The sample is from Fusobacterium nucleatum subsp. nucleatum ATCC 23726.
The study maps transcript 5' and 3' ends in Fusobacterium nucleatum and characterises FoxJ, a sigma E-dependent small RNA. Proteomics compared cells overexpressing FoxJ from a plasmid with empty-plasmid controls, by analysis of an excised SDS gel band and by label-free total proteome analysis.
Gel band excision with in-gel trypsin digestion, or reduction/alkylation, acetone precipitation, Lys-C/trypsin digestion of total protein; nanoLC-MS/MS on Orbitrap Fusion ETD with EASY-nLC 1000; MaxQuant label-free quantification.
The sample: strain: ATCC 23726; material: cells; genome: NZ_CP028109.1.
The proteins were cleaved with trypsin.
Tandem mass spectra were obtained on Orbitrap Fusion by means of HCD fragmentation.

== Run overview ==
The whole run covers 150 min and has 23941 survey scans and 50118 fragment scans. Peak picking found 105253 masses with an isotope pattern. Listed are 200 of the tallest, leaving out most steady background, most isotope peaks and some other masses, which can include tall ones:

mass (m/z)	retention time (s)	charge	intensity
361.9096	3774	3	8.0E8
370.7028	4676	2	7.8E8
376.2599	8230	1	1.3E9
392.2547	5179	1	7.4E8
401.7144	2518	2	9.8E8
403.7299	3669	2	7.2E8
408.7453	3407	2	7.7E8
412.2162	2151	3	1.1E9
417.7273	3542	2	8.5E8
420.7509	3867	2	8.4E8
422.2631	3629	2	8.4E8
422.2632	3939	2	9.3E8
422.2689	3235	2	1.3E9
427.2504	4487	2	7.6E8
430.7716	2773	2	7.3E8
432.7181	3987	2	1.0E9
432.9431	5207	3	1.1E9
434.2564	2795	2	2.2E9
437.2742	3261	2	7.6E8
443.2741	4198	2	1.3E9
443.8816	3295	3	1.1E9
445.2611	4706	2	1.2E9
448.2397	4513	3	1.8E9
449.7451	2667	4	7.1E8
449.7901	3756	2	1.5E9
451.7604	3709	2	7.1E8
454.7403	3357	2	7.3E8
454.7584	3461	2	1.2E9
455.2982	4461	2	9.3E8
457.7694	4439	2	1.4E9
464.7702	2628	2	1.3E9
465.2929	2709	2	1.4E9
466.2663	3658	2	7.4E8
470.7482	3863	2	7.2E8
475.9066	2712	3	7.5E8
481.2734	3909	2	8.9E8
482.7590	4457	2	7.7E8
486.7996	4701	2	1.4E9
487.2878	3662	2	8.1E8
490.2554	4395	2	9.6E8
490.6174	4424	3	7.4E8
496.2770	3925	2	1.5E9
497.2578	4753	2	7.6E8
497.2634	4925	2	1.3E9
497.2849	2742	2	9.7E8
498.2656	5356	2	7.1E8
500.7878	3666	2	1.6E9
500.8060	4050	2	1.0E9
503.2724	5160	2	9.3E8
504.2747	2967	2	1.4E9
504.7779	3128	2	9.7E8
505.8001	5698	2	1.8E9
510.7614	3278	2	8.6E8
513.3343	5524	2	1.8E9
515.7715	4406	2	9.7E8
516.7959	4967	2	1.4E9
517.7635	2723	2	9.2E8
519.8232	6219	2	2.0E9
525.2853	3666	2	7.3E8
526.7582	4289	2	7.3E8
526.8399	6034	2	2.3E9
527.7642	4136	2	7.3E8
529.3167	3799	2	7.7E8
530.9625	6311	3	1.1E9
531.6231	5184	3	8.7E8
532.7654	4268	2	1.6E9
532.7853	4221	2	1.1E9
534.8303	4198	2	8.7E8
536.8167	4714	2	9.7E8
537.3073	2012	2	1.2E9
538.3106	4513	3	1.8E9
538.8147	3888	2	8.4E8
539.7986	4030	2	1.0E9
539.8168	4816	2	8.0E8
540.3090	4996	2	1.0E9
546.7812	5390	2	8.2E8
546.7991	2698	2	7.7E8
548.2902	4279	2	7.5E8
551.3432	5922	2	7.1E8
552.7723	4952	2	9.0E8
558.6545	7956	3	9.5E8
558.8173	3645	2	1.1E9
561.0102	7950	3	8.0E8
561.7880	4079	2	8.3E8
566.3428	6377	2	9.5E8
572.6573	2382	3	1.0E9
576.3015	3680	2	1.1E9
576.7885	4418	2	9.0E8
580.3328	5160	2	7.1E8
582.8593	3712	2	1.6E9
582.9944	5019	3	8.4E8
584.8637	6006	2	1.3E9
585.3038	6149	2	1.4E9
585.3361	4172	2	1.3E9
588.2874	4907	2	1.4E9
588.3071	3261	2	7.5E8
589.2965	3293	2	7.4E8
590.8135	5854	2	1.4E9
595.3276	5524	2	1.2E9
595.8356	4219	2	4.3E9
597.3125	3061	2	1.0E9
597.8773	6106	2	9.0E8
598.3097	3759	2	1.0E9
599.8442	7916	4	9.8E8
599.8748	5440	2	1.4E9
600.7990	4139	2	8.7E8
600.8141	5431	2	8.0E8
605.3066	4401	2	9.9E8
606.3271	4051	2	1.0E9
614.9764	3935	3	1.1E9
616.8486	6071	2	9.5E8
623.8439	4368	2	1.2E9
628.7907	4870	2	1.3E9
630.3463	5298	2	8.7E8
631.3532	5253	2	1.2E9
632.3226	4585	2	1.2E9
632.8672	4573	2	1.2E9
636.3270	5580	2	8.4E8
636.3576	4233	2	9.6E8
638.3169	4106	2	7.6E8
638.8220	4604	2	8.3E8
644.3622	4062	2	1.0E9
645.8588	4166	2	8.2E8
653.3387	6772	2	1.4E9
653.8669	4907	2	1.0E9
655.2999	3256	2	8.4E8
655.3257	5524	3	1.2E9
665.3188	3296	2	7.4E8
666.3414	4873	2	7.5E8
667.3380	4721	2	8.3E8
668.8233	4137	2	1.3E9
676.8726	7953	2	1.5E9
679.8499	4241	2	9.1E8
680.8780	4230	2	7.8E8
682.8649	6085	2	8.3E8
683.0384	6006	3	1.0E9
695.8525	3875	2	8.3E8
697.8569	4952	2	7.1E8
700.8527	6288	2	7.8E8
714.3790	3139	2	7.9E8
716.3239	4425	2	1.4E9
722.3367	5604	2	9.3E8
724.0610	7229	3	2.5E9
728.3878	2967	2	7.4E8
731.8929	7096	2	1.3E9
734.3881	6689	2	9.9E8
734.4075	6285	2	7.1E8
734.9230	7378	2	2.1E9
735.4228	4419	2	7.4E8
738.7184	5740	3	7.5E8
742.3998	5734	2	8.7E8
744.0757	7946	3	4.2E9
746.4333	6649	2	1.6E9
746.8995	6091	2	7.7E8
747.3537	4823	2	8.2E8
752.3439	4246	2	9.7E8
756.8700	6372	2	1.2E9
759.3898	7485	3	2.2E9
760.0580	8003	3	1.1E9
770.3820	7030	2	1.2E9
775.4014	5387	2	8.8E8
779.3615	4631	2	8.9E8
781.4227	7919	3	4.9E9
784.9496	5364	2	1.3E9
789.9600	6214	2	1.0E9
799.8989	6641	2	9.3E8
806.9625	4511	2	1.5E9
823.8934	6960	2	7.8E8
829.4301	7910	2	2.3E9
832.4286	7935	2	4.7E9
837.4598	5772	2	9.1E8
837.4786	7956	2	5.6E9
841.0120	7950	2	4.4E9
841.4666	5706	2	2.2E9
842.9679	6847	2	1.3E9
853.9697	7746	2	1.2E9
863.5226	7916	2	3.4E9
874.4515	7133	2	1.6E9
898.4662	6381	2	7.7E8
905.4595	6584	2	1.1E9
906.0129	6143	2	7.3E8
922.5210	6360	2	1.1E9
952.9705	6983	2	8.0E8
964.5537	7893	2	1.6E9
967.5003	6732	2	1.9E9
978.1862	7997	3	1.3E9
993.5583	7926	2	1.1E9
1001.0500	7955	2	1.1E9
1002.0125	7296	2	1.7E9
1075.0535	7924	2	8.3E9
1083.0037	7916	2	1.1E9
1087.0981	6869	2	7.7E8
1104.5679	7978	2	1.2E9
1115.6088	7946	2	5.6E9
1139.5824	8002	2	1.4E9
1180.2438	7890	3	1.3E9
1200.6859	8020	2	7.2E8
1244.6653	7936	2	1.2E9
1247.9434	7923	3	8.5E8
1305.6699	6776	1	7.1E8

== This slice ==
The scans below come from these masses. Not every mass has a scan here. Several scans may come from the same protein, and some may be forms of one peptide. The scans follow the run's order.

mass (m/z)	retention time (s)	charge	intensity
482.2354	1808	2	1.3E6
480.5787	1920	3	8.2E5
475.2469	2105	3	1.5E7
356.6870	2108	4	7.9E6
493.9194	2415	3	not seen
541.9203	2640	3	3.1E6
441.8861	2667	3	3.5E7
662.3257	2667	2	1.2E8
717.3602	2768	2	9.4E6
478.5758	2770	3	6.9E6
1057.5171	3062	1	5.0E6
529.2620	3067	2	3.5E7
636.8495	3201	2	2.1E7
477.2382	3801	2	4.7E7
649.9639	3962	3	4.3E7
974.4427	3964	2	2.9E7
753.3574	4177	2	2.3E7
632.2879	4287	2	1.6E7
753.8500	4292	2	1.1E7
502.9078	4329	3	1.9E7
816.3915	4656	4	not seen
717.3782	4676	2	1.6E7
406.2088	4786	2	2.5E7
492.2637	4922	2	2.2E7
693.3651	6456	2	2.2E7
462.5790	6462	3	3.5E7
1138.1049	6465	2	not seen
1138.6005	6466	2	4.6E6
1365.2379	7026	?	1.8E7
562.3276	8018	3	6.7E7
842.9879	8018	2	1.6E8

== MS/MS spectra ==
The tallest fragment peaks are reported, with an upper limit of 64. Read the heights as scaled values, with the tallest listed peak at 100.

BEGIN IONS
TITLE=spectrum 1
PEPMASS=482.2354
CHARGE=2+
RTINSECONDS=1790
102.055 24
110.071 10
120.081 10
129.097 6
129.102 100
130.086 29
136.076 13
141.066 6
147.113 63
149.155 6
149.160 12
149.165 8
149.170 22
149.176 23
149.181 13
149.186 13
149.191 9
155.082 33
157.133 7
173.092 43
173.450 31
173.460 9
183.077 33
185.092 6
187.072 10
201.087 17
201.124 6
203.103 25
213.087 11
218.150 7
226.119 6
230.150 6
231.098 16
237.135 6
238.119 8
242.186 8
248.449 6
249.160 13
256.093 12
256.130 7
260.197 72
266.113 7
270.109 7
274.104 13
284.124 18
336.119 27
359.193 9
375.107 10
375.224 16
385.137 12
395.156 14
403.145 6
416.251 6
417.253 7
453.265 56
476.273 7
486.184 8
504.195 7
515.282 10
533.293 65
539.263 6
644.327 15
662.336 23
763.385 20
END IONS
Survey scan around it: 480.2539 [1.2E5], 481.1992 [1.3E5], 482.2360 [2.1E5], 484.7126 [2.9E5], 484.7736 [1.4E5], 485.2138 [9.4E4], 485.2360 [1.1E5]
ID: EATEGTDLK
Estimated confidence: confident
Source protein: D-galactose/methyl-galactoside binding periplasmic protein MglB (mglB, D5RD12)
Identified fragments: 102.055: a1, 129.102: y1-H2O, 130.086: y1-NH3, 147.113: y1, 173.092: a2, 183.077: b2-H2O, 187.072: int EG, 201.087: b2, 203.103: int TE-CO, 213.087: int TE-H2O, 231.098: int TE, 242.186: y2-H2O, 256.093: int GTD-H2O, 260.197: y2, 274.104: int GTD, 284.124: b3-H2O, 375.224: y3, 403.145: int EGTD, 476.273: y4, 515.282: y5-H2O, 533.293: y5, 644.327: y6-H2O, 662.336: y6, 763.385: y7

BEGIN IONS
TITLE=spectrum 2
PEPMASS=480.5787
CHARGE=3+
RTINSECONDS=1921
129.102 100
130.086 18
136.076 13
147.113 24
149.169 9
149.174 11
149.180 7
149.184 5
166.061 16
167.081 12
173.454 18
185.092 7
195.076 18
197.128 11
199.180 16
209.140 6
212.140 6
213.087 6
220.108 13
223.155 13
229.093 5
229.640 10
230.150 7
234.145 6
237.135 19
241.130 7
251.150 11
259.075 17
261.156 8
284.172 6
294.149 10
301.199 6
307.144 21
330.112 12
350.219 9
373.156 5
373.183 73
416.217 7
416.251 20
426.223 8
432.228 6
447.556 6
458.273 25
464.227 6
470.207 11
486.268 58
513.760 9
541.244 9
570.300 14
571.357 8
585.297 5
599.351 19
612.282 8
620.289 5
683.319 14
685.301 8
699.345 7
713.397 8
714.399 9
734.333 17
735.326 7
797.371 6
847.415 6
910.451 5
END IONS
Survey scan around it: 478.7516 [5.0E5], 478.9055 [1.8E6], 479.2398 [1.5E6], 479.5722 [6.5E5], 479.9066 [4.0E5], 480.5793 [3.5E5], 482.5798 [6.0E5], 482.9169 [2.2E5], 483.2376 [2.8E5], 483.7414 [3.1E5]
ID: VHLYHRPNEM(+15.99)K
Estimated confidence: fairly confident
Source protein: Putative alanine racemase (HMPREF0397_1525, D5RE90)
Identified fragments: 129.102: y1-H2O, 130.086: y1-NH3, 136.076: immonium Y, 147.113: y1, 209.140: a2, 230.150: y2-CH4SO, 237.135: b2, 294.149: y2, 350.219: b3, 432.228: y7-CH4SO^2, 447.556: y10^3, 464.227: y7^2

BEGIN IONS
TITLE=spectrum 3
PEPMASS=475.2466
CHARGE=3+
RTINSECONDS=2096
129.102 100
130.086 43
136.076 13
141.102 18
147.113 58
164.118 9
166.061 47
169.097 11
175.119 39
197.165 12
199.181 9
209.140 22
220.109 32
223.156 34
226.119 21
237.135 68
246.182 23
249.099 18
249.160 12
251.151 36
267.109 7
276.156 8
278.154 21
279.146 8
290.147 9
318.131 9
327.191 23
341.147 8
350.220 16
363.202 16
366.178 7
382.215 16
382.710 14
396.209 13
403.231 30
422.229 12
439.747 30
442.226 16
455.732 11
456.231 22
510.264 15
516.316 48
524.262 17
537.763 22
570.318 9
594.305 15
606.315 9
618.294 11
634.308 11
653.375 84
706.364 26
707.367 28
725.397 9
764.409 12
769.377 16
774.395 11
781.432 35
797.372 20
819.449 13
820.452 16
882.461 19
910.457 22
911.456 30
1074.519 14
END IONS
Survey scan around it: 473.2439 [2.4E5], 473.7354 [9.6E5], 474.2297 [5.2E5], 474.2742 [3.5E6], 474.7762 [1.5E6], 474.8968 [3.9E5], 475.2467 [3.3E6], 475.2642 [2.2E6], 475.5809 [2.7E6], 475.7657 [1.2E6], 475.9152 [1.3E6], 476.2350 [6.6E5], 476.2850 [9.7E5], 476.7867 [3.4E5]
Compared with scan 2, the neutral mass is about 16.00 Da lighter. Recurring here: scan 2's b2, b3 and y1. Shifted by that mass, divided by the ion's charge: scan 2's y2 to 278.154, y7^2 to 456.231, y10^3 to 442.226.
ID: VHLYHRPNEMK
Estimated confidence: confident
Source protein: Putative alanine racemase (HMPREF0397_1525, D5RE90)
Identified fragments: 129.102: y1-H2O, 130.086: y1-NH3, 136.076: immonium Y, 147.113: y1, 209.140: a2, 237.135: b2, 278.154: y2, 341.147: int PNE, 350.220: b3, 442.226: y10^3, 456.231: y7^2, 537.763: y8^2, 570.318: int LYHR, 594.305: y9^2, 618.294: y5, 774.395: y6, 911.456: y7, 1074.519: y8

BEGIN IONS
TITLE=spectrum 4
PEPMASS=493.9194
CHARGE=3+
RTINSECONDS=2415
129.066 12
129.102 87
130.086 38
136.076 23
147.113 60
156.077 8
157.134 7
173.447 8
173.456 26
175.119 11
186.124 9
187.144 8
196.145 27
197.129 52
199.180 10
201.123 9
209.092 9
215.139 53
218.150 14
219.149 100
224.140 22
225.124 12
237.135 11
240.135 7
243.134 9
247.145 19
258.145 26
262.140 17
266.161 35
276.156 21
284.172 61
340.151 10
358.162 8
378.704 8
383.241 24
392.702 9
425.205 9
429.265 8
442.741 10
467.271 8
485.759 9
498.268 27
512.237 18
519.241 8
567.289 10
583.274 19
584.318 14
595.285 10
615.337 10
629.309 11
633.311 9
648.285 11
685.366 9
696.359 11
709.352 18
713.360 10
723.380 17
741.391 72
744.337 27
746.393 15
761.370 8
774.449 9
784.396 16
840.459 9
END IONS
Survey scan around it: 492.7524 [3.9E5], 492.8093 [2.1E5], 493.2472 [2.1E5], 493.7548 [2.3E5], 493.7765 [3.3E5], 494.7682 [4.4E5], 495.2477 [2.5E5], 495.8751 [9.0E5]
ID: RKPSDEAIASYDK
Estimated confidence: confident
Source protein: D-galactose/methyl-galactoside binding periplasmic protein MglB (mglB, D5RD12)
Identified fragments: 129.102: y1-H2O, 130.086: y1-NH3, 136.076: immonium Y, 147.113: y1, 262.140: y2, 392.702: b7^2, 425.205: y3, 512.237: y4, 567.289: b5-NH3, 583.274: y5, 584.318: b5, 685.366: a6, 696.359: y6, 713.360: b6, 784.396: b7

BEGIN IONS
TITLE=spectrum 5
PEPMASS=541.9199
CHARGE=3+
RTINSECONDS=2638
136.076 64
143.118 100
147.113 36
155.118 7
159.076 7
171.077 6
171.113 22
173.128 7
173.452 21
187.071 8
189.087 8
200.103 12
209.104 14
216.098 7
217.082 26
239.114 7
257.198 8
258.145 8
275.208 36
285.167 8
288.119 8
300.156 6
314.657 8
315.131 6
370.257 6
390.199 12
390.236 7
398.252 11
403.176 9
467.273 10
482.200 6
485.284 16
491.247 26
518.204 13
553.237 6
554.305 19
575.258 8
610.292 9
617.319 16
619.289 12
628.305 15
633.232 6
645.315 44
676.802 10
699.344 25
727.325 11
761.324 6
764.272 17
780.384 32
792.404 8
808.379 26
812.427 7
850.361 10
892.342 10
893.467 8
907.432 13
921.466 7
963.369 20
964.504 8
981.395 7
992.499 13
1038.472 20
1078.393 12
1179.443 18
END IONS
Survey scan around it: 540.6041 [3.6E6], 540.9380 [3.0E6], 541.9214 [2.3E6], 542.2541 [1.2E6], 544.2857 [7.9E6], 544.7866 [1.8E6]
ID: no confident match
Part of the spectrum fits: RQISC(+57.02)YIAHTNEK [z=3] - 147.113: y1, 285.167: b2, 390.199: y3, 398.252: b3, 485.284: b4, 491.247: y4, 628.305: y5, 645.315: b5, 699.344: y6, 808.379: b6, 812.427: y7, 921.466: b7, 992.499: b8

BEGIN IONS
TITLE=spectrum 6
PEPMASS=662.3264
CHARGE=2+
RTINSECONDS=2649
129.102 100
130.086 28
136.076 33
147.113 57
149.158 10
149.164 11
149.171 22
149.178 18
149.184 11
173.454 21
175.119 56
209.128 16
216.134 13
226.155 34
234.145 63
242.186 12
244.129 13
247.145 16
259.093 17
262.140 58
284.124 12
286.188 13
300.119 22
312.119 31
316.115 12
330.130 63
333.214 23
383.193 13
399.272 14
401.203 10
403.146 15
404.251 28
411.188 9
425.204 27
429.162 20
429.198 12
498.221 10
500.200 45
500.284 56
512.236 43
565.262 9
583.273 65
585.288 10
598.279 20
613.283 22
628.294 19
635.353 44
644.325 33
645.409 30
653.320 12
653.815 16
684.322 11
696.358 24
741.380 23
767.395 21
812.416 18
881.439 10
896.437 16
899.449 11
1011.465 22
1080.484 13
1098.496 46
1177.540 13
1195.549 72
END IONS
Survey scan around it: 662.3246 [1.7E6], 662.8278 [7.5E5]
Relative to scan 4, this peptide measures about 156.10 Da lighter. Recurring here: that scan's y1, y2, y3, y4, y5 and y6. Moved by the same mass: that scan's b7 to 628.294 (b6 here).
ID: KPSDEAIASYDK
Estimated confidence: confident
Source protein: D-galactose/methyl-galactoside binding periplasmic protein MglB (mglB, D5RD12)
Identified fragments: 129.102: y1-H2O, 130.086: y1-NH3, 136.076: immonium Y, 147.113: y1, 209.128: b2-NH3, 226.155: b2, 244.129: y2-H2O, 262.140: y2, 300.119: int PSD, 316.115: int DEA, 403.146: int SDEA, 411.188: b4-NH3, 425.204: y3, 429.162: int PSDE, 429.198: int DEAI, 500.200: int PSDEA, 512.236: y4, 565.262: y5-H2O, 583.273: y5, 598.279: y11^2, 613.283: int PSDEAI, 628.294: b6, 653.320: parent-H2O^2, 653.815: parent-NH3^2, 696.358: y6, 741.380: b7, 767.395: y7, 812.416: b8, 881.439: b9-H2O, 896.437: y8, 899.449: b9, 1011.465: y9, 1080.484: y10-H2O, 1098.496: y10, 1177.540: b11, 1195.549: y11

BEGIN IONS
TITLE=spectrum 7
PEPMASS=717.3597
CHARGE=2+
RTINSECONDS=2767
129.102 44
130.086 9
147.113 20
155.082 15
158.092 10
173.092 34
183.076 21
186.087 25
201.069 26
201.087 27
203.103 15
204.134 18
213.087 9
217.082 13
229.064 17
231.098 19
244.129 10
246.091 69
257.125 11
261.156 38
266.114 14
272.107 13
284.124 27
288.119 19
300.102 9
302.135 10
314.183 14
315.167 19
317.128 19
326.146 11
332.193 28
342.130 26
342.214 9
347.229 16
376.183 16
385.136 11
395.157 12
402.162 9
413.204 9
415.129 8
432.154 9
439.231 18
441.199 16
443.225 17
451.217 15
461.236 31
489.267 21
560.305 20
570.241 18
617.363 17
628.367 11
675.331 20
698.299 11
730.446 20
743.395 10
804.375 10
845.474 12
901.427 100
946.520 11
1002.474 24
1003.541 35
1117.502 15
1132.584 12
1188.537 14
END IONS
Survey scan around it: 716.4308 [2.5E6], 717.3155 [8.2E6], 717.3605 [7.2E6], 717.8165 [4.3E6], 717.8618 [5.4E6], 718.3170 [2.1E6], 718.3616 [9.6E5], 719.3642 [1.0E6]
Against scan 1, the neutral mass is about 470.25 Da heavier. Recurring here: scan 1's b2 and y1. Shifted by that mass: scan 1's y2 to 730.446 (y6 here), y3 to 845.474 (y7 here), y4 to 946.520 (y8 here), y5 to 1003.541 (y9 here), y6 to 1132.584 (y10 here).
ID: EATEGTDLKLDNK
Estimated confidence: confident
Source protein: D-galactose/methyl-galactoside binding periplasmic protein MglB (mglB, D5RD12)
Identified fragments: 129.102: y1-H2O, 130.086: y1-NH3, 147.113: y1, 173.092: a2, 183.076: b2-H2O, 201.087: b2, 244.129: y2-NH3, 261.156: y2, 284.124: b3-H2O, 288.119: int TEG, 302.135: b3, 376.183: y3, 489.267: y4, 617.363: y5, 730.446: y6, 845.474: y7, 946.520: y8, 1003.541: y9, 1132.584: y10
Probable second peptide in the scan: MNADTPEDVEQGK [z=2] - 204.134: y2, 246.091: b2, 317.128: b3, 332.193: y3, 432.154: b4, 461.236: y4, 560.305: y5, 675.331: y6, 804.375: y7, 901.427: y8, 1002.474: y9, 1117.502: y10, 1188.537: y11

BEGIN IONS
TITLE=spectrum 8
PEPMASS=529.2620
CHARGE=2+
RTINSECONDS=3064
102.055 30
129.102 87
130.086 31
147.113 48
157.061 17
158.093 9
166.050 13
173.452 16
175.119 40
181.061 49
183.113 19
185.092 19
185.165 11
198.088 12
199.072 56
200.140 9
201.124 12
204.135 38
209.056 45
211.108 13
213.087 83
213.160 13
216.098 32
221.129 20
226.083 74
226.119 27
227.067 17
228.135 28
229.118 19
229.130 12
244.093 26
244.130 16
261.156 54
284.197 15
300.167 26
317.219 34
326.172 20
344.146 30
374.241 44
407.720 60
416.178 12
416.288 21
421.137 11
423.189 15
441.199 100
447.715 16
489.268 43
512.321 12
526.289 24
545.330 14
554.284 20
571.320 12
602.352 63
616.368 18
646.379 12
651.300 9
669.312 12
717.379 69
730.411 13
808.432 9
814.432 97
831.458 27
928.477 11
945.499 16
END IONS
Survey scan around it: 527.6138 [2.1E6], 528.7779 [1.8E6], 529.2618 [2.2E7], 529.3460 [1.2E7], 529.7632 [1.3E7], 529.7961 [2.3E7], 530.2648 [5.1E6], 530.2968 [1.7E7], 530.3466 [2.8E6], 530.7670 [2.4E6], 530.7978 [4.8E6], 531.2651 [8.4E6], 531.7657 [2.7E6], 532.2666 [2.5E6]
ID: ENPDLDLNK
Estimated confidence: confident
Source protein: D-galactose/methyl-galactoside binding periplasmic protein MglB (mglB, D5RD12)
Identified fragments: 102.055: a1, 129.102: y1-H2O, 130.086: y1-NH3, 147.113: y1, 216.098: a2, 226.083: b2-H2O, 227.067: b2-NH3, 244.093: b2, 244.130: y2-NH3, 261.156: y2, 326.172: int PDL, 344.146: int DLD, 374.241: y3, 407.720: y7^2, 441.199: int PDLD, 489.268: y4, 554.284: int PDLDL, 602.352: y5, 717.379: y6, 814.432: y7, 928.477: y8
Probable second peptide in the scan: INTNAEVLGK [z=2] - 204.135: y2, 228.135: b2, 317.219: y3, 416.288: y4, 545.330: y5, 616.368: y6, 730.411: y7, 831.458: y8, 945.499: y9

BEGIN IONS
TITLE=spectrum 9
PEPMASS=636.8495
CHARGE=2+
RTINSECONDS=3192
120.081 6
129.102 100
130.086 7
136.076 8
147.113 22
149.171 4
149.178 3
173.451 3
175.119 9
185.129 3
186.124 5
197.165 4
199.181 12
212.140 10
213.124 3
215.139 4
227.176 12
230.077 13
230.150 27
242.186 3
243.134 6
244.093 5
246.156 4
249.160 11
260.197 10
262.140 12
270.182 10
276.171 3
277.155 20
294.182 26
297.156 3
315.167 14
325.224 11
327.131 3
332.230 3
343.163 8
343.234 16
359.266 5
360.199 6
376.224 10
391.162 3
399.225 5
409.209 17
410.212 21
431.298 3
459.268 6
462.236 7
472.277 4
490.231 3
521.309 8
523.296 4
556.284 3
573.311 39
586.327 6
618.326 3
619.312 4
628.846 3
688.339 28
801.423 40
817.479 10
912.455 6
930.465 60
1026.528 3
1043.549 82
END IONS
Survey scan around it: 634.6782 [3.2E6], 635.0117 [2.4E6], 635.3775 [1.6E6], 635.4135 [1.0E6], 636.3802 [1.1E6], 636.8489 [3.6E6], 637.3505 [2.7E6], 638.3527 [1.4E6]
ID: no peptide assigned

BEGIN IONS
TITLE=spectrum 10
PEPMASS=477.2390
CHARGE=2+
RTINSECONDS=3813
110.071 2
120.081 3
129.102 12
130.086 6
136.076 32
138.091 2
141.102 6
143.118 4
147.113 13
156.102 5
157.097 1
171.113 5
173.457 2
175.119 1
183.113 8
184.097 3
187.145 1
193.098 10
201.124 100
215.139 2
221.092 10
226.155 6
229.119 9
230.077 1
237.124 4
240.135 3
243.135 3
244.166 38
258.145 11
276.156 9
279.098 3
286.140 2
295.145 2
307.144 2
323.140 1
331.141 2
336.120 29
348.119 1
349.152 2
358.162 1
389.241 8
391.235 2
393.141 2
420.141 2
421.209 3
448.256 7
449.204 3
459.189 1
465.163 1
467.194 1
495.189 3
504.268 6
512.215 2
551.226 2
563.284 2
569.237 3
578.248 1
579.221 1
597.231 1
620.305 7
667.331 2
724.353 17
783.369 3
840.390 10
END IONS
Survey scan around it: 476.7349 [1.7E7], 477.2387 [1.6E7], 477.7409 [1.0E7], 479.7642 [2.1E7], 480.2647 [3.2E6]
ID: IGYGDGFPK
Estimated confidence: confident
Source protein: Putative alanine racemase (HMPREF0397_1525, D5RE90)
Identified fragments: 120.081: immonium F, 129.102: y1-H2O, 130.086: y1-NH3, 136.076: immonium Y, 143.118: a2, 147.113: y1, 171.113: b2, 226.155: y2-H2O, 230.077: int GDG, 244.166: y2, 336.120: int YGD, 391.235: y3, 393.141: int GYGD, 448.256: y4, 563.284: y5, 620.305: y6, 783.369: y7, 840.390: y8
Probable second peptide in the scan: DLGYDLEK [z=2] - 229.119: b2, 276.156: y2, 286.140: b3, 389.241: y3, 449.204: b4, 504.268: y4, 667.331: y5, 724.353: y6

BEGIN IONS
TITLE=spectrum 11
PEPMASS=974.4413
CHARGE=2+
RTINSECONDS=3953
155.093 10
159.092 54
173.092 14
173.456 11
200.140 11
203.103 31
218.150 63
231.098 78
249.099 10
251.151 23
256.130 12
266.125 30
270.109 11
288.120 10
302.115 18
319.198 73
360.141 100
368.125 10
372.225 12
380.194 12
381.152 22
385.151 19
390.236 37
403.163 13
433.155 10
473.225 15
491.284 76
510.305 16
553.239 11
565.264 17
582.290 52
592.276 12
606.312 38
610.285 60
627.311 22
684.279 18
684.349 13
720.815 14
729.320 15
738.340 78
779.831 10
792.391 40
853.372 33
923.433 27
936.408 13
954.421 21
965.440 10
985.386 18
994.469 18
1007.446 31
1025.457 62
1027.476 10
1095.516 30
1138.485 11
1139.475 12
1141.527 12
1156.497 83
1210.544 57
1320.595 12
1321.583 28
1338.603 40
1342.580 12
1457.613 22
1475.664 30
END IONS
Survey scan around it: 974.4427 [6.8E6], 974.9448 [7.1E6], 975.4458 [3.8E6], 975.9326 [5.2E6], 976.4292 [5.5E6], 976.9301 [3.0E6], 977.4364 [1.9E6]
ID: TEELHQDTAMWDTATAK
Estimated confidence: confident
Source protein: D-galactose/methyl-galactoside binding periplasmic protein MglB (mglB, D5RD12)
Identified fragments: 159.092: immonium W, 173.092: int TA, 200.140: y2-H2O, 203.103: a2, 218.150: y2, 231.098: b2, 251.151: int LH, 266.125: int HQ, 270.109: int DTA-H2O, 288.120: int DTA, 302.115: int WD, 319.198: y3, 360.141: b3, 372.225: y4-H2O, 380.194: int ELH, 381.152: int HQD, 385.151: int WDT-H2O, 390.236: y4, 403.163: int WDT, 433.155: int MWD, 473.225: b4, 491.284: y5, 582.290: a5, 592.276: b5-H2O, 606.312: y6, 610.285: b5, 738.340: b6, 779.831: b13^2, 792.391: y7, 853.372: b7, 923.433: y8, 936.408: b8-H2O, 954.421: b8, 965.440: parent-H2O^2, 994.469: y9, 1007.446: b9-H2O, 1025.457: b9, 1095.516: y10, 1138.485: b10-H2O, 1139.475: b10-NH3, 1156.497: b10, 1210.544: y11, 1320.595: y12-H2O, 1321.583: y12-NH3, 1338.603: y12, 1342.580: b11, 1457.613: b12, 1475.664: y13

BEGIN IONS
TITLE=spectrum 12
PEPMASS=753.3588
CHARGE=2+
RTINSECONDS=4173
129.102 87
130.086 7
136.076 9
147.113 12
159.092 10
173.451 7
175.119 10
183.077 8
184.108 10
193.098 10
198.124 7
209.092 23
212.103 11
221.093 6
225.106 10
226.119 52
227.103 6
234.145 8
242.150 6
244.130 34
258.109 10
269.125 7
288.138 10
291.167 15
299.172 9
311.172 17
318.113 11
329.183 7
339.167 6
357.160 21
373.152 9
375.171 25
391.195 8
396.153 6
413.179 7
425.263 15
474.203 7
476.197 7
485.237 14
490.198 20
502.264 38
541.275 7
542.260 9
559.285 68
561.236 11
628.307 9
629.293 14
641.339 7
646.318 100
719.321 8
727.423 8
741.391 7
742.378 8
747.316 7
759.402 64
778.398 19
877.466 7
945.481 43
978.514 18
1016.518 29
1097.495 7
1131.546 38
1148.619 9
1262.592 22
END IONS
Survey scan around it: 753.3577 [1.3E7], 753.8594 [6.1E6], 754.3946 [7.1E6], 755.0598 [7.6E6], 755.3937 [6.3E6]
ID: DKMDAWLSGPNGSK
Estimated confidence: confident
Source protein: D-galactose/methyl-galactoside binding periplasmic protein MglB (mglB, D5RD12)
Identified fragments: 129.102: y1-H2O, 130.086: y1-NH3, 147.113: y1, 159.092: immonium W, 184.108: int PN-CO, 212.103: int PN, 226.119: b2-H2O, 227.103: b2-NH3, 234.145: y2, 244.130: b2, 269.125: int GPN, 291.167: y3, 318.113: int MDA, 357.160: b3-H2O, 373.152: int DAW, 375.171: b3, 485.237: y5-NH3, 490.198: b4, 502.264: y5, 541.275: y6-H2O, 542.260: y6-NH3, 559.285: y6, 561.236: b5, 628.307: y7-H2O, 629.293: y7-NH3, 646.318: y7, 719.321: a6, 741.391: y8-H2O, 742.378: y8-NH3, 747.316: b6, 759.402: y8, 945.481: y9, 1016.518: y10, 1131.546: y11, 1262.592: y12

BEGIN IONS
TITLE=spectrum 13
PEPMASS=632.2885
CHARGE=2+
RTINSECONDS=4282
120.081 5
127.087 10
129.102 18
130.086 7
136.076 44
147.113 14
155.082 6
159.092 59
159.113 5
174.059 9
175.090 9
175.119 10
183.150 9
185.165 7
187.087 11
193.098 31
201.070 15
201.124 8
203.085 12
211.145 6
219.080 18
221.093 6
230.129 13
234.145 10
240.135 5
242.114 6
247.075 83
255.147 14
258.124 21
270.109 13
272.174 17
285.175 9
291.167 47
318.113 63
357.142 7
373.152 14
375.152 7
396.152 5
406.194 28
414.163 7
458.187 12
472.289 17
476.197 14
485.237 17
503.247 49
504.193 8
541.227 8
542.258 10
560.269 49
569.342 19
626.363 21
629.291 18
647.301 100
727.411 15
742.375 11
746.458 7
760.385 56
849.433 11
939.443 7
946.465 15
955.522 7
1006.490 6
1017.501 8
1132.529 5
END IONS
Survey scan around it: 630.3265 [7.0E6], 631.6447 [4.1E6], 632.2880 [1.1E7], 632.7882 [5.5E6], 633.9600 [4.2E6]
Compared with scan 12, this peptide measures about 242.14 Da lighter. Shared peaks include scan 12's y1, y2 and y3.
ID: MDAWLSGPN(+0.98)GSK
Estimated confidence: confident
Source protein: D-galactose/methyl-galactoside binding periplasmic protein MglB (mglB, D5RD12)
Identified fragments: 127.087: int GP-CO, 129.102: y1-H2O, 130.086: y1-NH3, 147.113: y1, 155.082: int GP, 159.092: immonium W, 201.124: int LS, 219.080: a2, 230.129: int AW-CO, 234.145: y2, 242.114: int SGP, 247.075: b2, 258.124: int AW, 270.109: int GPN(+0.98), 291.167: y3, 318.113: b3, 357.142: int SGPN(+0.98), 373.152: int DAW, 406.194: y4, 476.197: a4, 485.237: y5-H2O, 503.247: y5, 504.193: b4, 542.258: y6-H2O, 560.269: y6, 629.291: y7-H2O, 647.301: y7, 742.375: y8-H2O, 760.385: y8, 946.465: y9, 1017.501: y10, 1132.529: y11

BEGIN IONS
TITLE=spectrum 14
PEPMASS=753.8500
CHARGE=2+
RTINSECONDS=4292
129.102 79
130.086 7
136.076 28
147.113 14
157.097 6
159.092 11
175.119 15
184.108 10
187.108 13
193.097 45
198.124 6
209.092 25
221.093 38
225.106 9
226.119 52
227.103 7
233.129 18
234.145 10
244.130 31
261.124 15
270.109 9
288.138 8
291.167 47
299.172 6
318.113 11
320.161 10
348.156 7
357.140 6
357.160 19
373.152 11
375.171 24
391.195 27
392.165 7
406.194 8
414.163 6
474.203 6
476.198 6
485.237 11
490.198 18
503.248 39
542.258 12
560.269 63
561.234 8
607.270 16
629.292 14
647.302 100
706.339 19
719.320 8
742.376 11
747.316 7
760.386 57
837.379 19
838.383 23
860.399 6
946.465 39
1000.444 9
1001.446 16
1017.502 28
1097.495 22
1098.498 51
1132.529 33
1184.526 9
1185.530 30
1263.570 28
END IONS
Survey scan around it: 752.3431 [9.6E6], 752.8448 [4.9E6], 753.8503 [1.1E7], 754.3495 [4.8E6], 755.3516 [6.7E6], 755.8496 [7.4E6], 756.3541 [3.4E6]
Relative to scan 12, the neutral mass is about 0.98 Da heavier. The peaks in common include scan 12's b2, b3, b4, b5, b6, y1, y2 and y3. Moved by the same mass: that scan's y5 to 503.248, y6 to 560.269, y7 to 647.302, y8 to 760.386, y9 to 946.465.
ID: DKMDAWLSGPN(+0.98)GSK
Estimated confidence: confident
Source protein: D-galactose/methyl-galactoside binding periplasmic protein MglB (mglB, D5RD12)
Identified fragments: 129.102: y1-H2O, 130.086: y1-NH3, 147.113: y1, 159.092: immonium W, 226.119: b2-H2O, 227.103: b2-NH3, 234.145: y2, 244.130: b2, 270.109: int GPN(+0.98), 291.167: y3, 318.113: int MDA, 357.140: int SGPN(+0.98), 357.160: b3-H2O, 373.152: int DAW, 375.171: b3, 406.194: y4, 485.237: y5-H2O, 490.198: b4, 503.248: y5, 542.258: y6-H2O, 560.269: y6, 561.234: b5, 629.292: y7-H2O, 647.302: y7, 719.320: a6, 742.376: y8-H2O, 747.316: b6, 760.386: y8, 860.399: b7, 946.465: y9, 1017.502: y10, 1132.529: y11, 1263.570: y12

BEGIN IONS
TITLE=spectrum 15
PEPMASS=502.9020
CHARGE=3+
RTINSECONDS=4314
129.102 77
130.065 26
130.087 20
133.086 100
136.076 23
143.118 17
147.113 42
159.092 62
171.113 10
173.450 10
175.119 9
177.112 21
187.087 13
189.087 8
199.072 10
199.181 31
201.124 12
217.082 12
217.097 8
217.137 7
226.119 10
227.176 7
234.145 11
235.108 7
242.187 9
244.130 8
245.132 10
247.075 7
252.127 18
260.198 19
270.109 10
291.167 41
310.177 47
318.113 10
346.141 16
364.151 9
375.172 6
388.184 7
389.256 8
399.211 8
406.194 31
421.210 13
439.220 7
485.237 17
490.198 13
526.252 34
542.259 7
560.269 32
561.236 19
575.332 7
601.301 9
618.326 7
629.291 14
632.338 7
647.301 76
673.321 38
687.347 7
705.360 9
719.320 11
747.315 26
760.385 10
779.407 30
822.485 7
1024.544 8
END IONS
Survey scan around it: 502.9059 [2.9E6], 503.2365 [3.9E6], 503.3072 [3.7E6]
The same neutral mass as scan 14, at another charge and at about the same time. Recurring here: that scan's b6, y1, y2, y3, y4, y6, y7 and y8.
ID: DKMDAWLSGPN(+0.98)GSK
Estimated confidence: confident
Source protein: D-galactose/methyl-galactoside binding periplasmic protein MglB (mglB, D5RD12)
Identified fragments: 129.102: y1-H2O, 130.087: y1-NH3, 147.113: y1, 159.092: immonium W, 226.119: b2-H2O, 234.145: y2, 244.130: b2, 252.127: y5^2, 270.109: int GPN(+0.98), 291.167: y3, 318.113: int MDA, 375.172: b3, 388.184: y4-H2O, 406.194: y4, 485.237: y5-H2O, 490.198: b4, 542.259: y6-H2O, 560.269: y6, 561.236: b5, 629.291: y7-H2O, 647.301: y7, 719.320: a6, 747.315: b6, 760.385: y8

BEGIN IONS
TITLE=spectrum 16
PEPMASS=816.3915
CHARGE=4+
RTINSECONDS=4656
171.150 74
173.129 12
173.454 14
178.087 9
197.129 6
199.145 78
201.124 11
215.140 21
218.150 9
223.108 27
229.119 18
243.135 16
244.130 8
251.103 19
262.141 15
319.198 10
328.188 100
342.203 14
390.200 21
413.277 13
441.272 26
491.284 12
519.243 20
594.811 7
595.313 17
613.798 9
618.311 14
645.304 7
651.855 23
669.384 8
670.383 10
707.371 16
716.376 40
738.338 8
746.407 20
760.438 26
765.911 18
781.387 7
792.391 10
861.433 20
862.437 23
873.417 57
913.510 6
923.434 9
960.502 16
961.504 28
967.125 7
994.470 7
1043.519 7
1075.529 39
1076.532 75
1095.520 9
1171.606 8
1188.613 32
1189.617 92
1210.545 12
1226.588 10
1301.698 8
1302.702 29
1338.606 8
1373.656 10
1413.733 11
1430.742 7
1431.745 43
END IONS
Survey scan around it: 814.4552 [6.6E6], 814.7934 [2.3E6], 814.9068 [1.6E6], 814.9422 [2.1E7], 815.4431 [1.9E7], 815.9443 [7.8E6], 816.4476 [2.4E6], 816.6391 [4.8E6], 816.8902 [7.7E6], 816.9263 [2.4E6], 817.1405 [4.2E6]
Relative to scan 11, the neutral mass is about 1314.67 Da heavier. Recurring here: that scan's y3, y5, y7, y8, y9, y10, y11 and y12.
ID: YSISTLNDHGVKTEELHQDTAMWDTATAK
Estimated confidence: fairly confident
Source protein: D-galactose/methyl-galactoside binding periplasmic protein MglB (mglB, D5RD12)
Identified fragments: 201.124: y2-NH3, 218.150: y2, 223.108: a2, 251.103: b2, 319.198: y3, 491.284: y5, 738.338: y13^2, 792.391: y7, 923.434: y8, 967.125: y26^3, 994.470: y9, 1095.520: y10, 1210.545: y11, 1338.606: y12
Probable second peptide in the scan: VVEILDVDKVEGADK [z=2] - 199.145: b2, 262.141: y2, 328.188: b3, 390.200: y4, 441.272: b4, 519.243: y5, 618.311: y6, 669.384: b6, 746.407: y7, 861.433: y8, 960.502: y9, 1075.529: y10, 1188.613: y11, 1301.698: y12, 1430.742: y13

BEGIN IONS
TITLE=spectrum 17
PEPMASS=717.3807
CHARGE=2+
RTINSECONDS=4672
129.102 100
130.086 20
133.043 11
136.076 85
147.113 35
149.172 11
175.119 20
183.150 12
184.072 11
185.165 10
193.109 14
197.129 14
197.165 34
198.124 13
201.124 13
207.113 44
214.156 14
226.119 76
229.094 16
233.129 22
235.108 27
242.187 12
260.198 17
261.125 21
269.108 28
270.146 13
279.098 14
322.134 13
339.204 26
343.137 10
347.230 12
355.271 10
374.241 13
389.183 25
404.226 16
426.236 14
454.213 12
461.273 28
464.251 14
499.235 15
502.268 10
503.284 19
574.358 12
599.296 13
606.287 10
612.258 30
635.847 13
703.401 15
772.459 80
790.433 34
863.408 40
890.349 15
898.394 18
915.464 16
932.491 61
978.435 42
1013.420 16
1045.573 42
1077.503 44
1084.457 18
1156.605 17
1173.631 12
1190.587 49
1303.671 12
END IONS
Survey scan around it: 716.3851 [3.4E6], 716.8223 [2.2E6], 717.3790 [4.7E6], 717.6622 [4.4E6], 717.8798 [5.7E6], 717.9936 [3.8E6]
ID: YPQIC(+57.02)PTINSIK
Estimated confidence: confident
Source protein: Putative alanine racemase (HMPREF0397_1525, D5RE90)
Identified fragments: 129.102: y1-H2O, 130.086: y1-NH3, 133.043: immonium C(cam), 136.076: immonium Y, 147.113: y1, 233.129: a2, 260.198: y2, 261.125: b2, 339.204: int PQI, 347.230: y3, 389.183: b3, 426.236: int PTIN, 461.273: y4, 499.235: int PQIC(+57.02), 502.268: b4, 574.358: y5, 635.847: y11^2, 772.459: y7, 915.464: y8-NH3, 932.491: y8, 1045.573: y9, 1156.605: y10-NH3, 1173.631: y10
Probable second peptide in the scan: KIIVDTYGGYFR [z=2] - 175.119: y1, 242.187: b2, 355.271: b3, 599.296: y5, 863.408: y7, 978.435: y8, 1077.503: y9, 1190.587: y10, 1303.671: y11

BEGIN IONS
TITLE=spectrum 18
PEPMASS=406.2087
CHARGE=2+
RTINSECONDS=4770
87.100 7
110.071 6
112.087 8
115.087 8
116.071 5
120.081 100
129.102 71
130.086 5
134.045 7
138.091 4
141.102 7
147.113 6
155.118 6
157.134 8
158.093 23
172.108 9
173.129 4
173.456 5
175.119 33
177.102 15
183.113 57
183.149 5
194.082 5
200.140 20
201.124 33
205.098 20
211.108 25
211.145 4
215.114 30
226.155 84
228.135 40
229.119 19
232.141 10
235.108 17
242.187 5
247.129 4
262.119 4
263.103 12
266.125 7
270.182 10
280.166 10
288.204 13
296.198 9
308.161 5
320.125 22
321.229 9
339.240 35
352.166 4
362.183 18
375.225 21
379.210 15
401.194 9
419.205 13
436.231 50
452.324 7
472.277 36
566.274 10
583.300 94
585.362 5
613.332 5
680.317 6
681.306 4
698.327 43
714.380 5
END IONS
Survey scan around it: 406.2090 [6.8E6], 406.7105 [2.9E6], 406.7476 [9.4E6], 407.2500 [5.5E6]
ID: IDFGFGR
Estimated confidence: confident
Source protein: Putative alanine racemase (HMPREF0397_1525, D5RE90)
Identified fragments: 112.087: immonium R-NH3, 120.081: immonium F, 158.093: y1-NH3, 175.119: y1, 177.102: int FG-CO, 201.124: a2, 205.098: int FG, 211.108: b2-H2O, 215.114: y2-NH3, 229.119: b2, 232.141: y2, 235.108: int DF-CO, 262.119: int GFG, 263.103: int DF, 320.125: int DFG, 352.166: int FGF, 362.183: y3-NH3, 379.210: y3, 419.205: y4-NH3, 436.231: y4, 566.274: y5-NH3, 583.300: y5, 680.317: y6-H2O, 681.306: y6-NH3, 698.327: y6

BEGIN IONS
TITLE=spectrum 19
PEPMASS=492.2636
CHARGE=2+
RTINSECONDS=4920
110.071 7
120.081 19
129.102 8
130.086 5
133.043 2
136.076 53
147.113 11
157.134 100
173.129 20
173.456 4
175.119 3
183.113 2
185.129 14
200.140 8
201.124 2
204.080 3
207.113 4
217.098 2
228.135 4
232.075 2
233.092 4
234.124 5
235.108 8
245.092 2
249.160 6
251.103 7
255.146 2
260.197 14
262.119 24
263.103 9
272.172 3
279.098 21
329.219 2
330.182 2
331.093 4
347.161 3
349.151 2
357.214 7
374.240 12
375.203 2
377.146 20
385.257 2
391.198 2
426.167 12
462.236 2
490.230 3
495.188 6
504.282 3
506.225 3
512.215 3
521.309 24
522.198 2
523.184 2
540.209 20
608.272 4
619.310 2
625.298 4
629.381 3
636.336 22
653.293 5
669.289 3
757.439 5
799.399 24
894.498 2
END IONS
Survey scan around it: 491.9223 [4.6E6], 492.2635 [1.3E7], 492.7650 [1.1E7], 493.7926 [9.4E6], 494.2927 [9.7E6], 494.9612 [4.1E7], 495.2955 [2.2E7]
ID: ALYDFNIK
Estimated confidence: leaning
Other contenders: ALYDFNLK [doubtful]
Leucine and isoleucine cannot be told apart here.
Source protein: Putative alanine racemase (HMPREF0397_1525, D5RE90)
Identified fragments for the leading candidate: 120.081: immonium F, 129.102: y1-H2O, 130.086: y1-NH3, 136.076: immonium Y, 147.113: y1, 157.134: a2, 185.129: b2, 200.140: int NI-CO, 228.135: int NI, 234.124: int FN-CO, 235.108: int DF-CO, 251.103: int YD-CO, 260.197: y2, 262.119: int FN, 263.103: int DF, 279.098: int YD, 330.182: b3-H2O, 357.214: y3-NH3, 374.240: y3, 375.203: int FNI, 377.146: int DFN, 391.198: y6-H2O^2, 426.167: int YDF, 490.230: int DFNI, 504.282: y4-NH3, 521.309: y4, 540.209: int YDFN, 619.310: y5-NH3, 636.336: y5, 799.399: y6

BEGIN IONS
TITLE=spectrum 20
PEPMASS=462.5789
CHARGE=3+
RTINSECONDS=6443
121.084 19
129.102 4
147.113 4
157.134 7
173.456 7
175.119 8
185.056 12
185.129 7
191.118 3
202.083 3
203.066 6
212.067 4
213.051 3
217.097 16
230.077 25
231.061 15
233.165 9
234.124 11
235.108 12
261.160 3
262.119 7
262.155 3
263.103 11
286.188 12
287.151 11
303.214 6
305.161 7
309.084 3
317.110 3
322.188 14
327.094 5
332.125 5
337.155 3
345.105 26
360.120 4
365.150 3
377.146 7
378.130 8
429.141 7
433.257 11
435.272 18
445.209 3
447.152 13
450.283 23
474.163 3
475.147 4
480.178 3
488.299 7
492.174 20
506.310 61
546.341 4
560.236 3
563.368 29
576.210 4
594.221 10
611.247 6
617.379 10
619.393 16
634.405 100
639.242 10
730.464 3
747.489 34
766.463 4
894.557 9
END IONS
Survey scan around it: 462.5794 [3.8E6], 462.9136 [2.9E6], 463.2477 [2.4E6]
ID: FDDNFIALFRK
Estimated confidence: confident
Source protein: D-galactose/methyl-galactoside binding periplasmic protein MglB (mglB, D5RD12)
Identified fragments: 129.102: y1-H2O, 147.113: y1, 157.134: int IA-CO, 185.129: int IA, 202.083: int DN-CO, 203.066: int DD-CO, 230.077: int DN, 231.061: int DD, 233.165: int FI-CO, 234.124: int NF-CO, 235.108: a2, 261.160: int FI, 262.119: int NF, 263.103: b2, 286.188: y2-NH3, 303.214: y2, 345.105: int DDN, 360.120: b3-H2O, 377.146: int DNF, 378.130: b3, 433.257: y3-NH3, 450.283: y3, 474.163: b4-H2O, 475.147: b4-NH3, 488.299: int ALFR, 492.174: b4, 546.341: y4-NH3, 563.368: y4, 611.247: a5, 617.379: y5-NH3, 634.405: y5, 639.242: b5, 730.464: y6-NH3, 747.489: y6, 894.557: y7

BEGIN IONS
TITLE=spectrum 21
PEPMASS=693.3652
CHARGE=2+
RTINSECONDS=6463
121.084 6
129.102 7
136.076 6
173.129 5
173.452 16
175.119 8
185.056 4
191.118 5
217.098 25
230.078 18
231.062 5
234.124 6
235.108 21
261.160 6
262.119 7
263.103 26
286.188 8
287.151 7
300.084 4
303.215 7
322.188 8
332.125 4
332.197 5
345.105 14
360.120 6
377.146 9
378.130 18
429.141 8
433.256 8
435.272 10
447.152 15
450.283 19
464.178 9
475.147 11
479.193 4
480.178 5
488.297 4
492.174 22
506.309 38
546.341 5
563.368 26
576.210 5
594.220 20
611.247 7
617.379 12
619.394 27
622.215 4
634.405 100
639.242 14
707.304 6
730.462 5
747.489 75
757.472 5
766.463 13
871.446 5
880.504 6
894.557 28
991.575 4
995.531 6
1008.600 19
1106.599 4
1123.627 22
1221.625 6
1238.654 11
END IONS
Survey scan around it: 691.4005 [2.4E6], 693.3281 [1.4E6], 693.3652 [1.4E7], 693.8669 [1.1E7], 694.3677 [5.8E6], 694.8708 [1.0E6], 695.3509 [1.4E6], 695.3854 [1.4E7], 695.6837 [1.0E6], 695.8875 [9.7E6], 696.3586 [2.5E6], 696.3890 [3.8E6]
The same neutral mass as scan 20, at another charge and at about the same time. Recurring here: scan 20's b4, b5, y2, y3, y4, y5, y6 and y7.
ID: FDDNFIALFRK
Estimated confidence: confident
Source protein: D-galactose/methyl-galactoside binding periplasmic protein MglB (mglB, D5RD12)
Identified fragments: 129.102: y1-H2O, 230.078: int DN, 231.062: int DD, 234.124: int NF-CO, 235.108: a2, 261.160: int FI, 262.119: int NF, 263.103: b2, 286.188: y2-NH3, 303.215: y2, 332.197: int FIA, 345.105: int DDN, 360.120: b3-H2O, 377.146: int DNF, 378.130: b3, 433.256: y3-NH3, 450.283: y3, 464.178: a4, 475.147: b4-NH3, 488.297: int ALFR, 492.174: b4, 546.341: y4-NH3, 563.368: y4, 611.247: a5, 617.379: y5-NH3, 622.215: b5-NH3, 634.405: y5, 639.242: b5, 730.462: y6-NH3, 747.489: y6, 894.557: y7, 991.575: y8-NH3, 1008.600: y8, 1106.599: y9-NH3, 1123.627: y9, 1238.654: y10

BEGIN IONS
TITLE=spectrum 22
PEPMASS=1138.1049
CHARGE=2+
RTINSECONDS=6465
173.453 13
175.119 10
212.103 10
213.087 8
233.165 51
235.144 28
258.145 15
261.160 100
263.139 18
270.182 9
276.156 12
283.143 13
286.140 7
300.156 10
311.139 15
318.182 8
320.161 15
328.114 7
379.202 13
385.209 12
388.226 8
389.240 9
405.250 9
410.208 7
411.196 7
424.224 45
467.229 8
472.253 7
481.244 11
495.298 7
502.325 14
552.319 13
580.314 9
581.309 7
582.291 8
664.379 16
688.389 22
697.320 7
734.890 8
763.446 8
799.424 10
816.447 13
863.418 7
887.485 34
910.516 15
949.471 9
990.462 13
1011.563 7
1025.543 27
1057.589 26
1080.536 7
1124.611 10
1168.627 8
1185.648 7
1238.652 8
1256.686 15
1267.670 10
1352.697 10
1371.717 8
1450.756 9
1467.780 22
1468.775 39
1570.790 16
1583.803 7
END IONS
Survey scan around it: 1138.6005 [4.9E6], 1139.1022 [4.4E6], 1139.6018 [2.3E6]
ID: LFYVGIDPNAQGIAQGELIEK
Estimated confidence: confident
Source protein: D-galactose/methyl-galactoside binding periplasmic protein MglB (mglB, D5RD12)
Identified fragments: 212.103: int PN, 213.087: int DP, 233.165: a2, 235.144: int YV-CO, 258.145: y2-H2O, 261.160: b2, 263.139: int YV, 270.182: int VGI, 276.156: y2, 283.143: int PNA, 286.140: int GID, 300.156: int GEL, 311.139: int FY, 320.161: int YVG, 385.209: int VGID, 389.240: y3, 410.208: int FYV, 411.196: int PNAQ, 424.224: b3, 467.229: int FYVG, 502.325: y4, 552.319: a5, 580.314: b5, 581.309: int PNAQGI, 688.389: y6, 799.424: y7-NH3, 816.447: y7, 887.485: y8, 1057.589: y10, 1168.627: y11-NH3, 1185.648: y11, 1256.686: y12, 1450.756: y14-NH3, 1467.780: y14, 1468.775: y14 iso1, 1570.790: b15-NH3

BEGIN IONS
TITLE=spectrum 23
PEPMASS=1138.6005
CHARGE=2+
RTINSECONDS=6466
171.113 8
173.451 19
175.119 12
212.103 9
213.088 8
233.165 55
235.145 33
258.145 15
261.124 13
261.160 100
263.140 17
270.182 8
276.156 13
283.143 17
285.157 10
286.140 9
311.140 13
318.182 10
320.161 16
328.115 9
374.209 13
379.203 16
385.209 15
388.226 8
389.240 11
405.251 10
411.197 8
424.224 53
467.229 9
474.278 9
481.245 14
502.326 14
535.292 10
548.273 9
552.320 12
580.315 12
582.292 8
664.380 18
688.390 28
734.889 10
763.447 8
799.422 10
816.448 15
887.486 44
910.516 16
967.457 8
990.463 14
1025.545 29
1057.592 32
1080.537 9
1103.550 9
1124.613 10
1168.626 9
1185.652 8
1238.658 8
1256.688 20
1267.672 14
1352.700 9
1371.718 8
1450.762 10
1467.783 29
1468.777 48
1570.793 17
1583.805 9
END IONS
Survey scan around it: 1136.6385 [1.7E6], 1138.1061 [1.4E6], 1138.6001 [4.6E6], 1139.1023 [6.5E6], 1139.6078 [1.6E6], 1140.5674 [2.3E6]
Compared with scan 22, this peptide measures about 0.99 Da heavier. The peaks in common include that scan's y3, y4, y6, y7, y8, y10, y11 and y12. Shifted by that mass: scan 22's y14 to 1468.777.
ID: LFYVGIDPN(+0.98)AQGIAQGELIEK
Estimated confidence: confident
Source protein: D-galactose/methyl-galactoside binding periplasmic protein MglB (mglB, D5RD12)
Identified fragments: 171.113: int GI, 213.088: int DP, 233.165: a2, 235.145: int YV-CO, 258.145: y2-H2O, 261.160: b2, 263.140: int YV, 270.182: int VGI, 276.156: y2, 283.143: int FY-CO, 286.140: int GID, 311.140: int FY, 320.161: int YVG, 328.115: int DPN(+0.98), 385.209: int VGID, 389.240: y3, 424.224: b3, 467.229: int FYVG, 502.326: y4, 552.320: a5, 580.315: b5, 582.292: int PN(+0.98)AQGI, 688.390: y6, 734.889: y14^2, 799.422: y7-NH3, 816.448: y7, 887.486: y8, 1057.592: y10, 1168.626: y11-NH3, 1185.652: y11, 1256.688: y12, 1371.718: y13, 1450.762: y14-H2O, 1468.777: y14, 1570.793: b15-H2O, 1583.805: y15

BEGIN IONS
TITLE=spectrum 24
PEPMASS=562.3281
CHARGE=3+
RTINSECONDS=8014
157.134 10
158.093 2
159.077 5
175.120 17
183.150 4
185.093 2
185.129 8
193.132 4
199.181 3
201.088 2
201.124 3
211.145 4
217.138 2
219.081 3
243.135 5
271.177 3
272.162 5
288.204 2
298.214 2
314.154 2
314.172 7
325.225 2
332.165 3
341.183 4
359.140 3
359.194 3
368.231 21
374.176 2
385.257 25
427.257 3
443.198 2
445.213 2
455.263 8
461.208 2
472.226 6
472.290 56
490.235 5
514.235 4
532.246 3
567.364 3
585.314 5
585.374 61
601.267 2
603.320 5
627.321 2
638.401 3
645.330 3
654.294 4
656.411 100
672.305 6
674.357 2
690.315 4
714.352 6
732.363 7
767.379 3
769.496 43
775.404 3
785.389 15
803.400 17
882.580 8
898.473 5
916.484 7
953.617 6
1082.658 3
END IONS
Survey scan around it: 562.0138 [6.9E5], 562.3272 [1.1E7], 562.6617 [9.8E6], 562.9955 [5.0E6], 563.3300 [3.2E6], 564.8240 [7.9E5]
ID: TGLSMLEALIALSPLR
Estimated confidence: leaning
Other contenders: TGLSMLEALIAISPLR [doubtful]
Leucine and isoleucine cannot be told apart here.
Source protein: Putative alanine racemase (HMPREF0397_1525, D5RE90)
Identified fragments for the leading candidate: 157.134: int AL-CO, 158.093: y1-NH3, 159.077: b2, 175.120: y1, 183.150: int PL-CO, 185.093: int SP, 185.129: int AL, 193.132: y3^2, 201.088: int EA, 201.124: int LS, 211.145: int PL, 219.081: int SM, 243.135: int LE, 271.177: y2-NH3, 272.162: b3, 288.204: y2, 298.214: int ALI, 314.154: int LSM-H2O, 314.172: int LEA, 332.165: int LSM, 341.183: b4-H2O, 359.194: b4, 368.231: y3-NH3, 374.176: int MLE, 385.257: y3, 427.257: int LEAL, 445.213: int MLEA, 455.263: y4-NH3, 461.208: int SMLE, 472.226: b5-H2O, 472.290: y4, 490.235: b5, 567.364: y5-H2O, 585.314: b6-H2O, 585.374: y5, 603.320: b6, 638.401: y6-H2O, 656.411: y6, 714.352: b7-H2O, 732.363: b7, 769.496: y7, 775.404: a8, 785.389: b8-H2O, 803.400: b8, 882.580: y8, 898.473: b9-H2O, 916.484: b9, 953.617: y9, 1082.658: y10

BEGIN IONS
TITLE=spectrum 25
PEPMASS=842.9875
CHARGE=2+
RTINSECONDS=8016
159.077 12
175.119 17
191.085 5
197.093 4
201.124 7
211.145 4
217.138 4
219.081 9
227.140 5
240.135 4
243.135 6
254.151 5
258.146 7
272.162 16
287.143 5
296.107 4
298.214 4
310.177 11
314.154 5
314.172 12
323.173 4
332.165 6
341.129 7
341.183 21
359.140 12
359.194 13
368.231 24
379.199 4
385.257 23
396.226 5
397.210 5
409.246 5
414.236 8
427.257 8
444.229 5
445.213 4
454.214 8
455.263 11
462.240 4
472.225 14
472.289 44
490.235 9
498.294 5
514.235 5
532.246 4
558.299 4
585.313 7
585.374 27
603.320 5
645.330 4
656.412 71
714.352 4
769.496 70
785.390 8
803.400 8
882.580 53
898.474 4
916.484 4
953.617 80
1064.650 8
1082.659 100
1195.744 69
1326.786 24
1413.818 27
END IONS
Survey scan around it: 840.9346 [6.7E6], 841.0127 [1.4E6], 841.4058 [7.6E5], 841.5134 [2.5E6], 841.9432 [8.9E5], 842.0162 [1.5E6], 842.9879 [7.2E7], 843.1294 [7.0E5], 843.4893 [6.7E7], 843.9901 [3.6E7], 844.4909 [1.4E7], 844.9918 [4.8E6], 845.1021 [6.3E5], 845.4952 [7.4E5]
ID: TGLSMLEALIALSPLR
Estimated confidence: leaning
Other contenders: TGLSMLEALIAISPLR [doubtful]
Leucine and isoleucine cannot be told apart here.
Source protein: Putative alanine racemase (HMPREF0397_1525, D5RE90)
Identified fragments for the leading candidate: 159.077: b2, 175.119: y1, 191.085: int SM-CO, 201.124: int LS, 211.145: int PL, 219.081: int SM, 240.135: int GLS-H2O, 243.135: int LE, 254.151: b3-H2O, 258.146: int GLS, 272.162: b3, 298.214: int ALI, 314.154: int LSM-H2O, 314.172: int LEA, 332.165: int LSM, 341.183: b4-H2O, 359.194: b4, 368.231: y3-NH3, 385.257: y3, 427.257: int LEAL, 445.213: int MLEA, 455.263: y4-NH3, 462.240: a5, 472.225: b5-H2O, 472.289: y4, 490.235: b5, 585.313: b6-H2O, 585.374: y5, 603.320: b6, 656.412: y6, 714.352: b7-H2O, 769.496: y7, 785.390: b8-H2O, 803.400: b8, 882.580: y8, 898.474: b9-H2O, 916.484: b9, 953.617: y9, 1064.650: y10-H2O, 1082.659: y10, 1195.744: y11, 1326.786: y12, 1413.818: y13

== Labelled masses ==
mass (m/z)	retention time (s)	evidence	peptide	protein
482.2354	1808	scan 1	EATEGTDLK	mglB
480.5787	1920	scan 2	VHLYHRPNEM(+15.99)K	Putative alanine racemase (D5RE90)
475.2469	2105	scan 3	VHLYHRPNEMK	Putative alanine racemase (D5RE90)
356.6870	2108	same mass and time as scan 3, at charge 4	VHLYHRPNEMK	Putative alanine racemase (D5RE90)
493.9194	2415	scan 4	RKPSDEAIASYDK	mglB
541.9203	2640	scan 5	unlabelled	-
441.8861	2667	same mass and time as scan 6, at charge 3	KPSDEAIASYDK	mglB
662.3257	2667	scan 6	KPSDEAIASYDK	mglB
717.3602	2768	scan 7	EATEGTDLKLDNK	mglB
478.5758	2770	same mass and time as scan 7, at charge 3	EATEGTDLKLDNK	mglB
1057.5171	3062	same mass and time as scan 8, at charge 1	ENPDLDLNK	mglB
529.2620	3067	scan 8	ENPDLDLNK	mglB
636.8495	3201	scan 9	unlabelled	-
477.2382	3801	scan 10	IGYGDGFPK	Putative alanine racemase (D5RE90)
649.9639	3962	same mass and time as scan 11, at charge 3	TEELHQDTAMWDTATAK	mglB
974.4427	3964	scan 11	TEELHQDTAMWDTATAK	mglB
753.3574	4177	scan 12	DKMDAWLSGPNGSK	mglB
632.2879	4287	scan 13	MDAWLSGPN(+0.98)GSK	mglB
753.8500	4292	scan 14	DKMDAWLSGPN(+0.98)GSK	mglB
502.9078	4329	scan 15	DKMDAWLSGPN(+0.98)GSK	mglB
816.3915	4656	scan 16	YSISTLNDHGVKTEELHQDTAMWDTATAK	mglB
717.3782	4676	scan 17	YPQIC(+57.02)PTINSIK	Putative alanine racemase (D5RE90)
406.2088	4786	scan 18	IDFGFGR	Putative alanine racemase (D5RE90)
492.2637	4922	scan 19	ALYDFNIK (I or L uncertain)	Putative alanine racemase (D5RE90)
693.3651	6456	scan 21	FDDNFIALFRK	mglB
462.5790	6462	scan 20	FDDNFIALFRK	mglB
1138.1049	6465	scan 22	LFYVGIDPNAQGIAQGELIEK	mglB
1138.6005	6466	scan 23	LFYVGIDPN(+0.98)AQGIAQGELIEK	mglB
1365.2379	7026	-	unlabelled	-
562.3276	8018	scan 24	TGLSMLEALIALSPLR (I or L uncertain)	Putative alanine racemase (D5RE90)
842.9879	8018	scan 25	TGLSMLEALIALSPLR (I or L uncertain)	Putative alanine racemase (D5RE90)

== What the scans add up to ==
- Scans 1, 4, 6, 7, 8, 11, 12, 13, 14, 15, 16, 20, 21, 22 and 23: 11 peptides of D-galactose/methyl-galactoside binding periplasmic protein MglB (mglB, D5RD12). These scans cover residues 46-56, 127-160, 164-172, 196-238 and 311-323 of its 341 residues.
- Scans 2, 3, 10, 17, 18, 19, 24 and 25: 6 peptides of Putative alanine racemase (HMPREF0397_1525, D5RE90). These scans cover residues 48-55, 99-110, 129-135, 275-283, 321-331 and 334-349 of its 359 residues.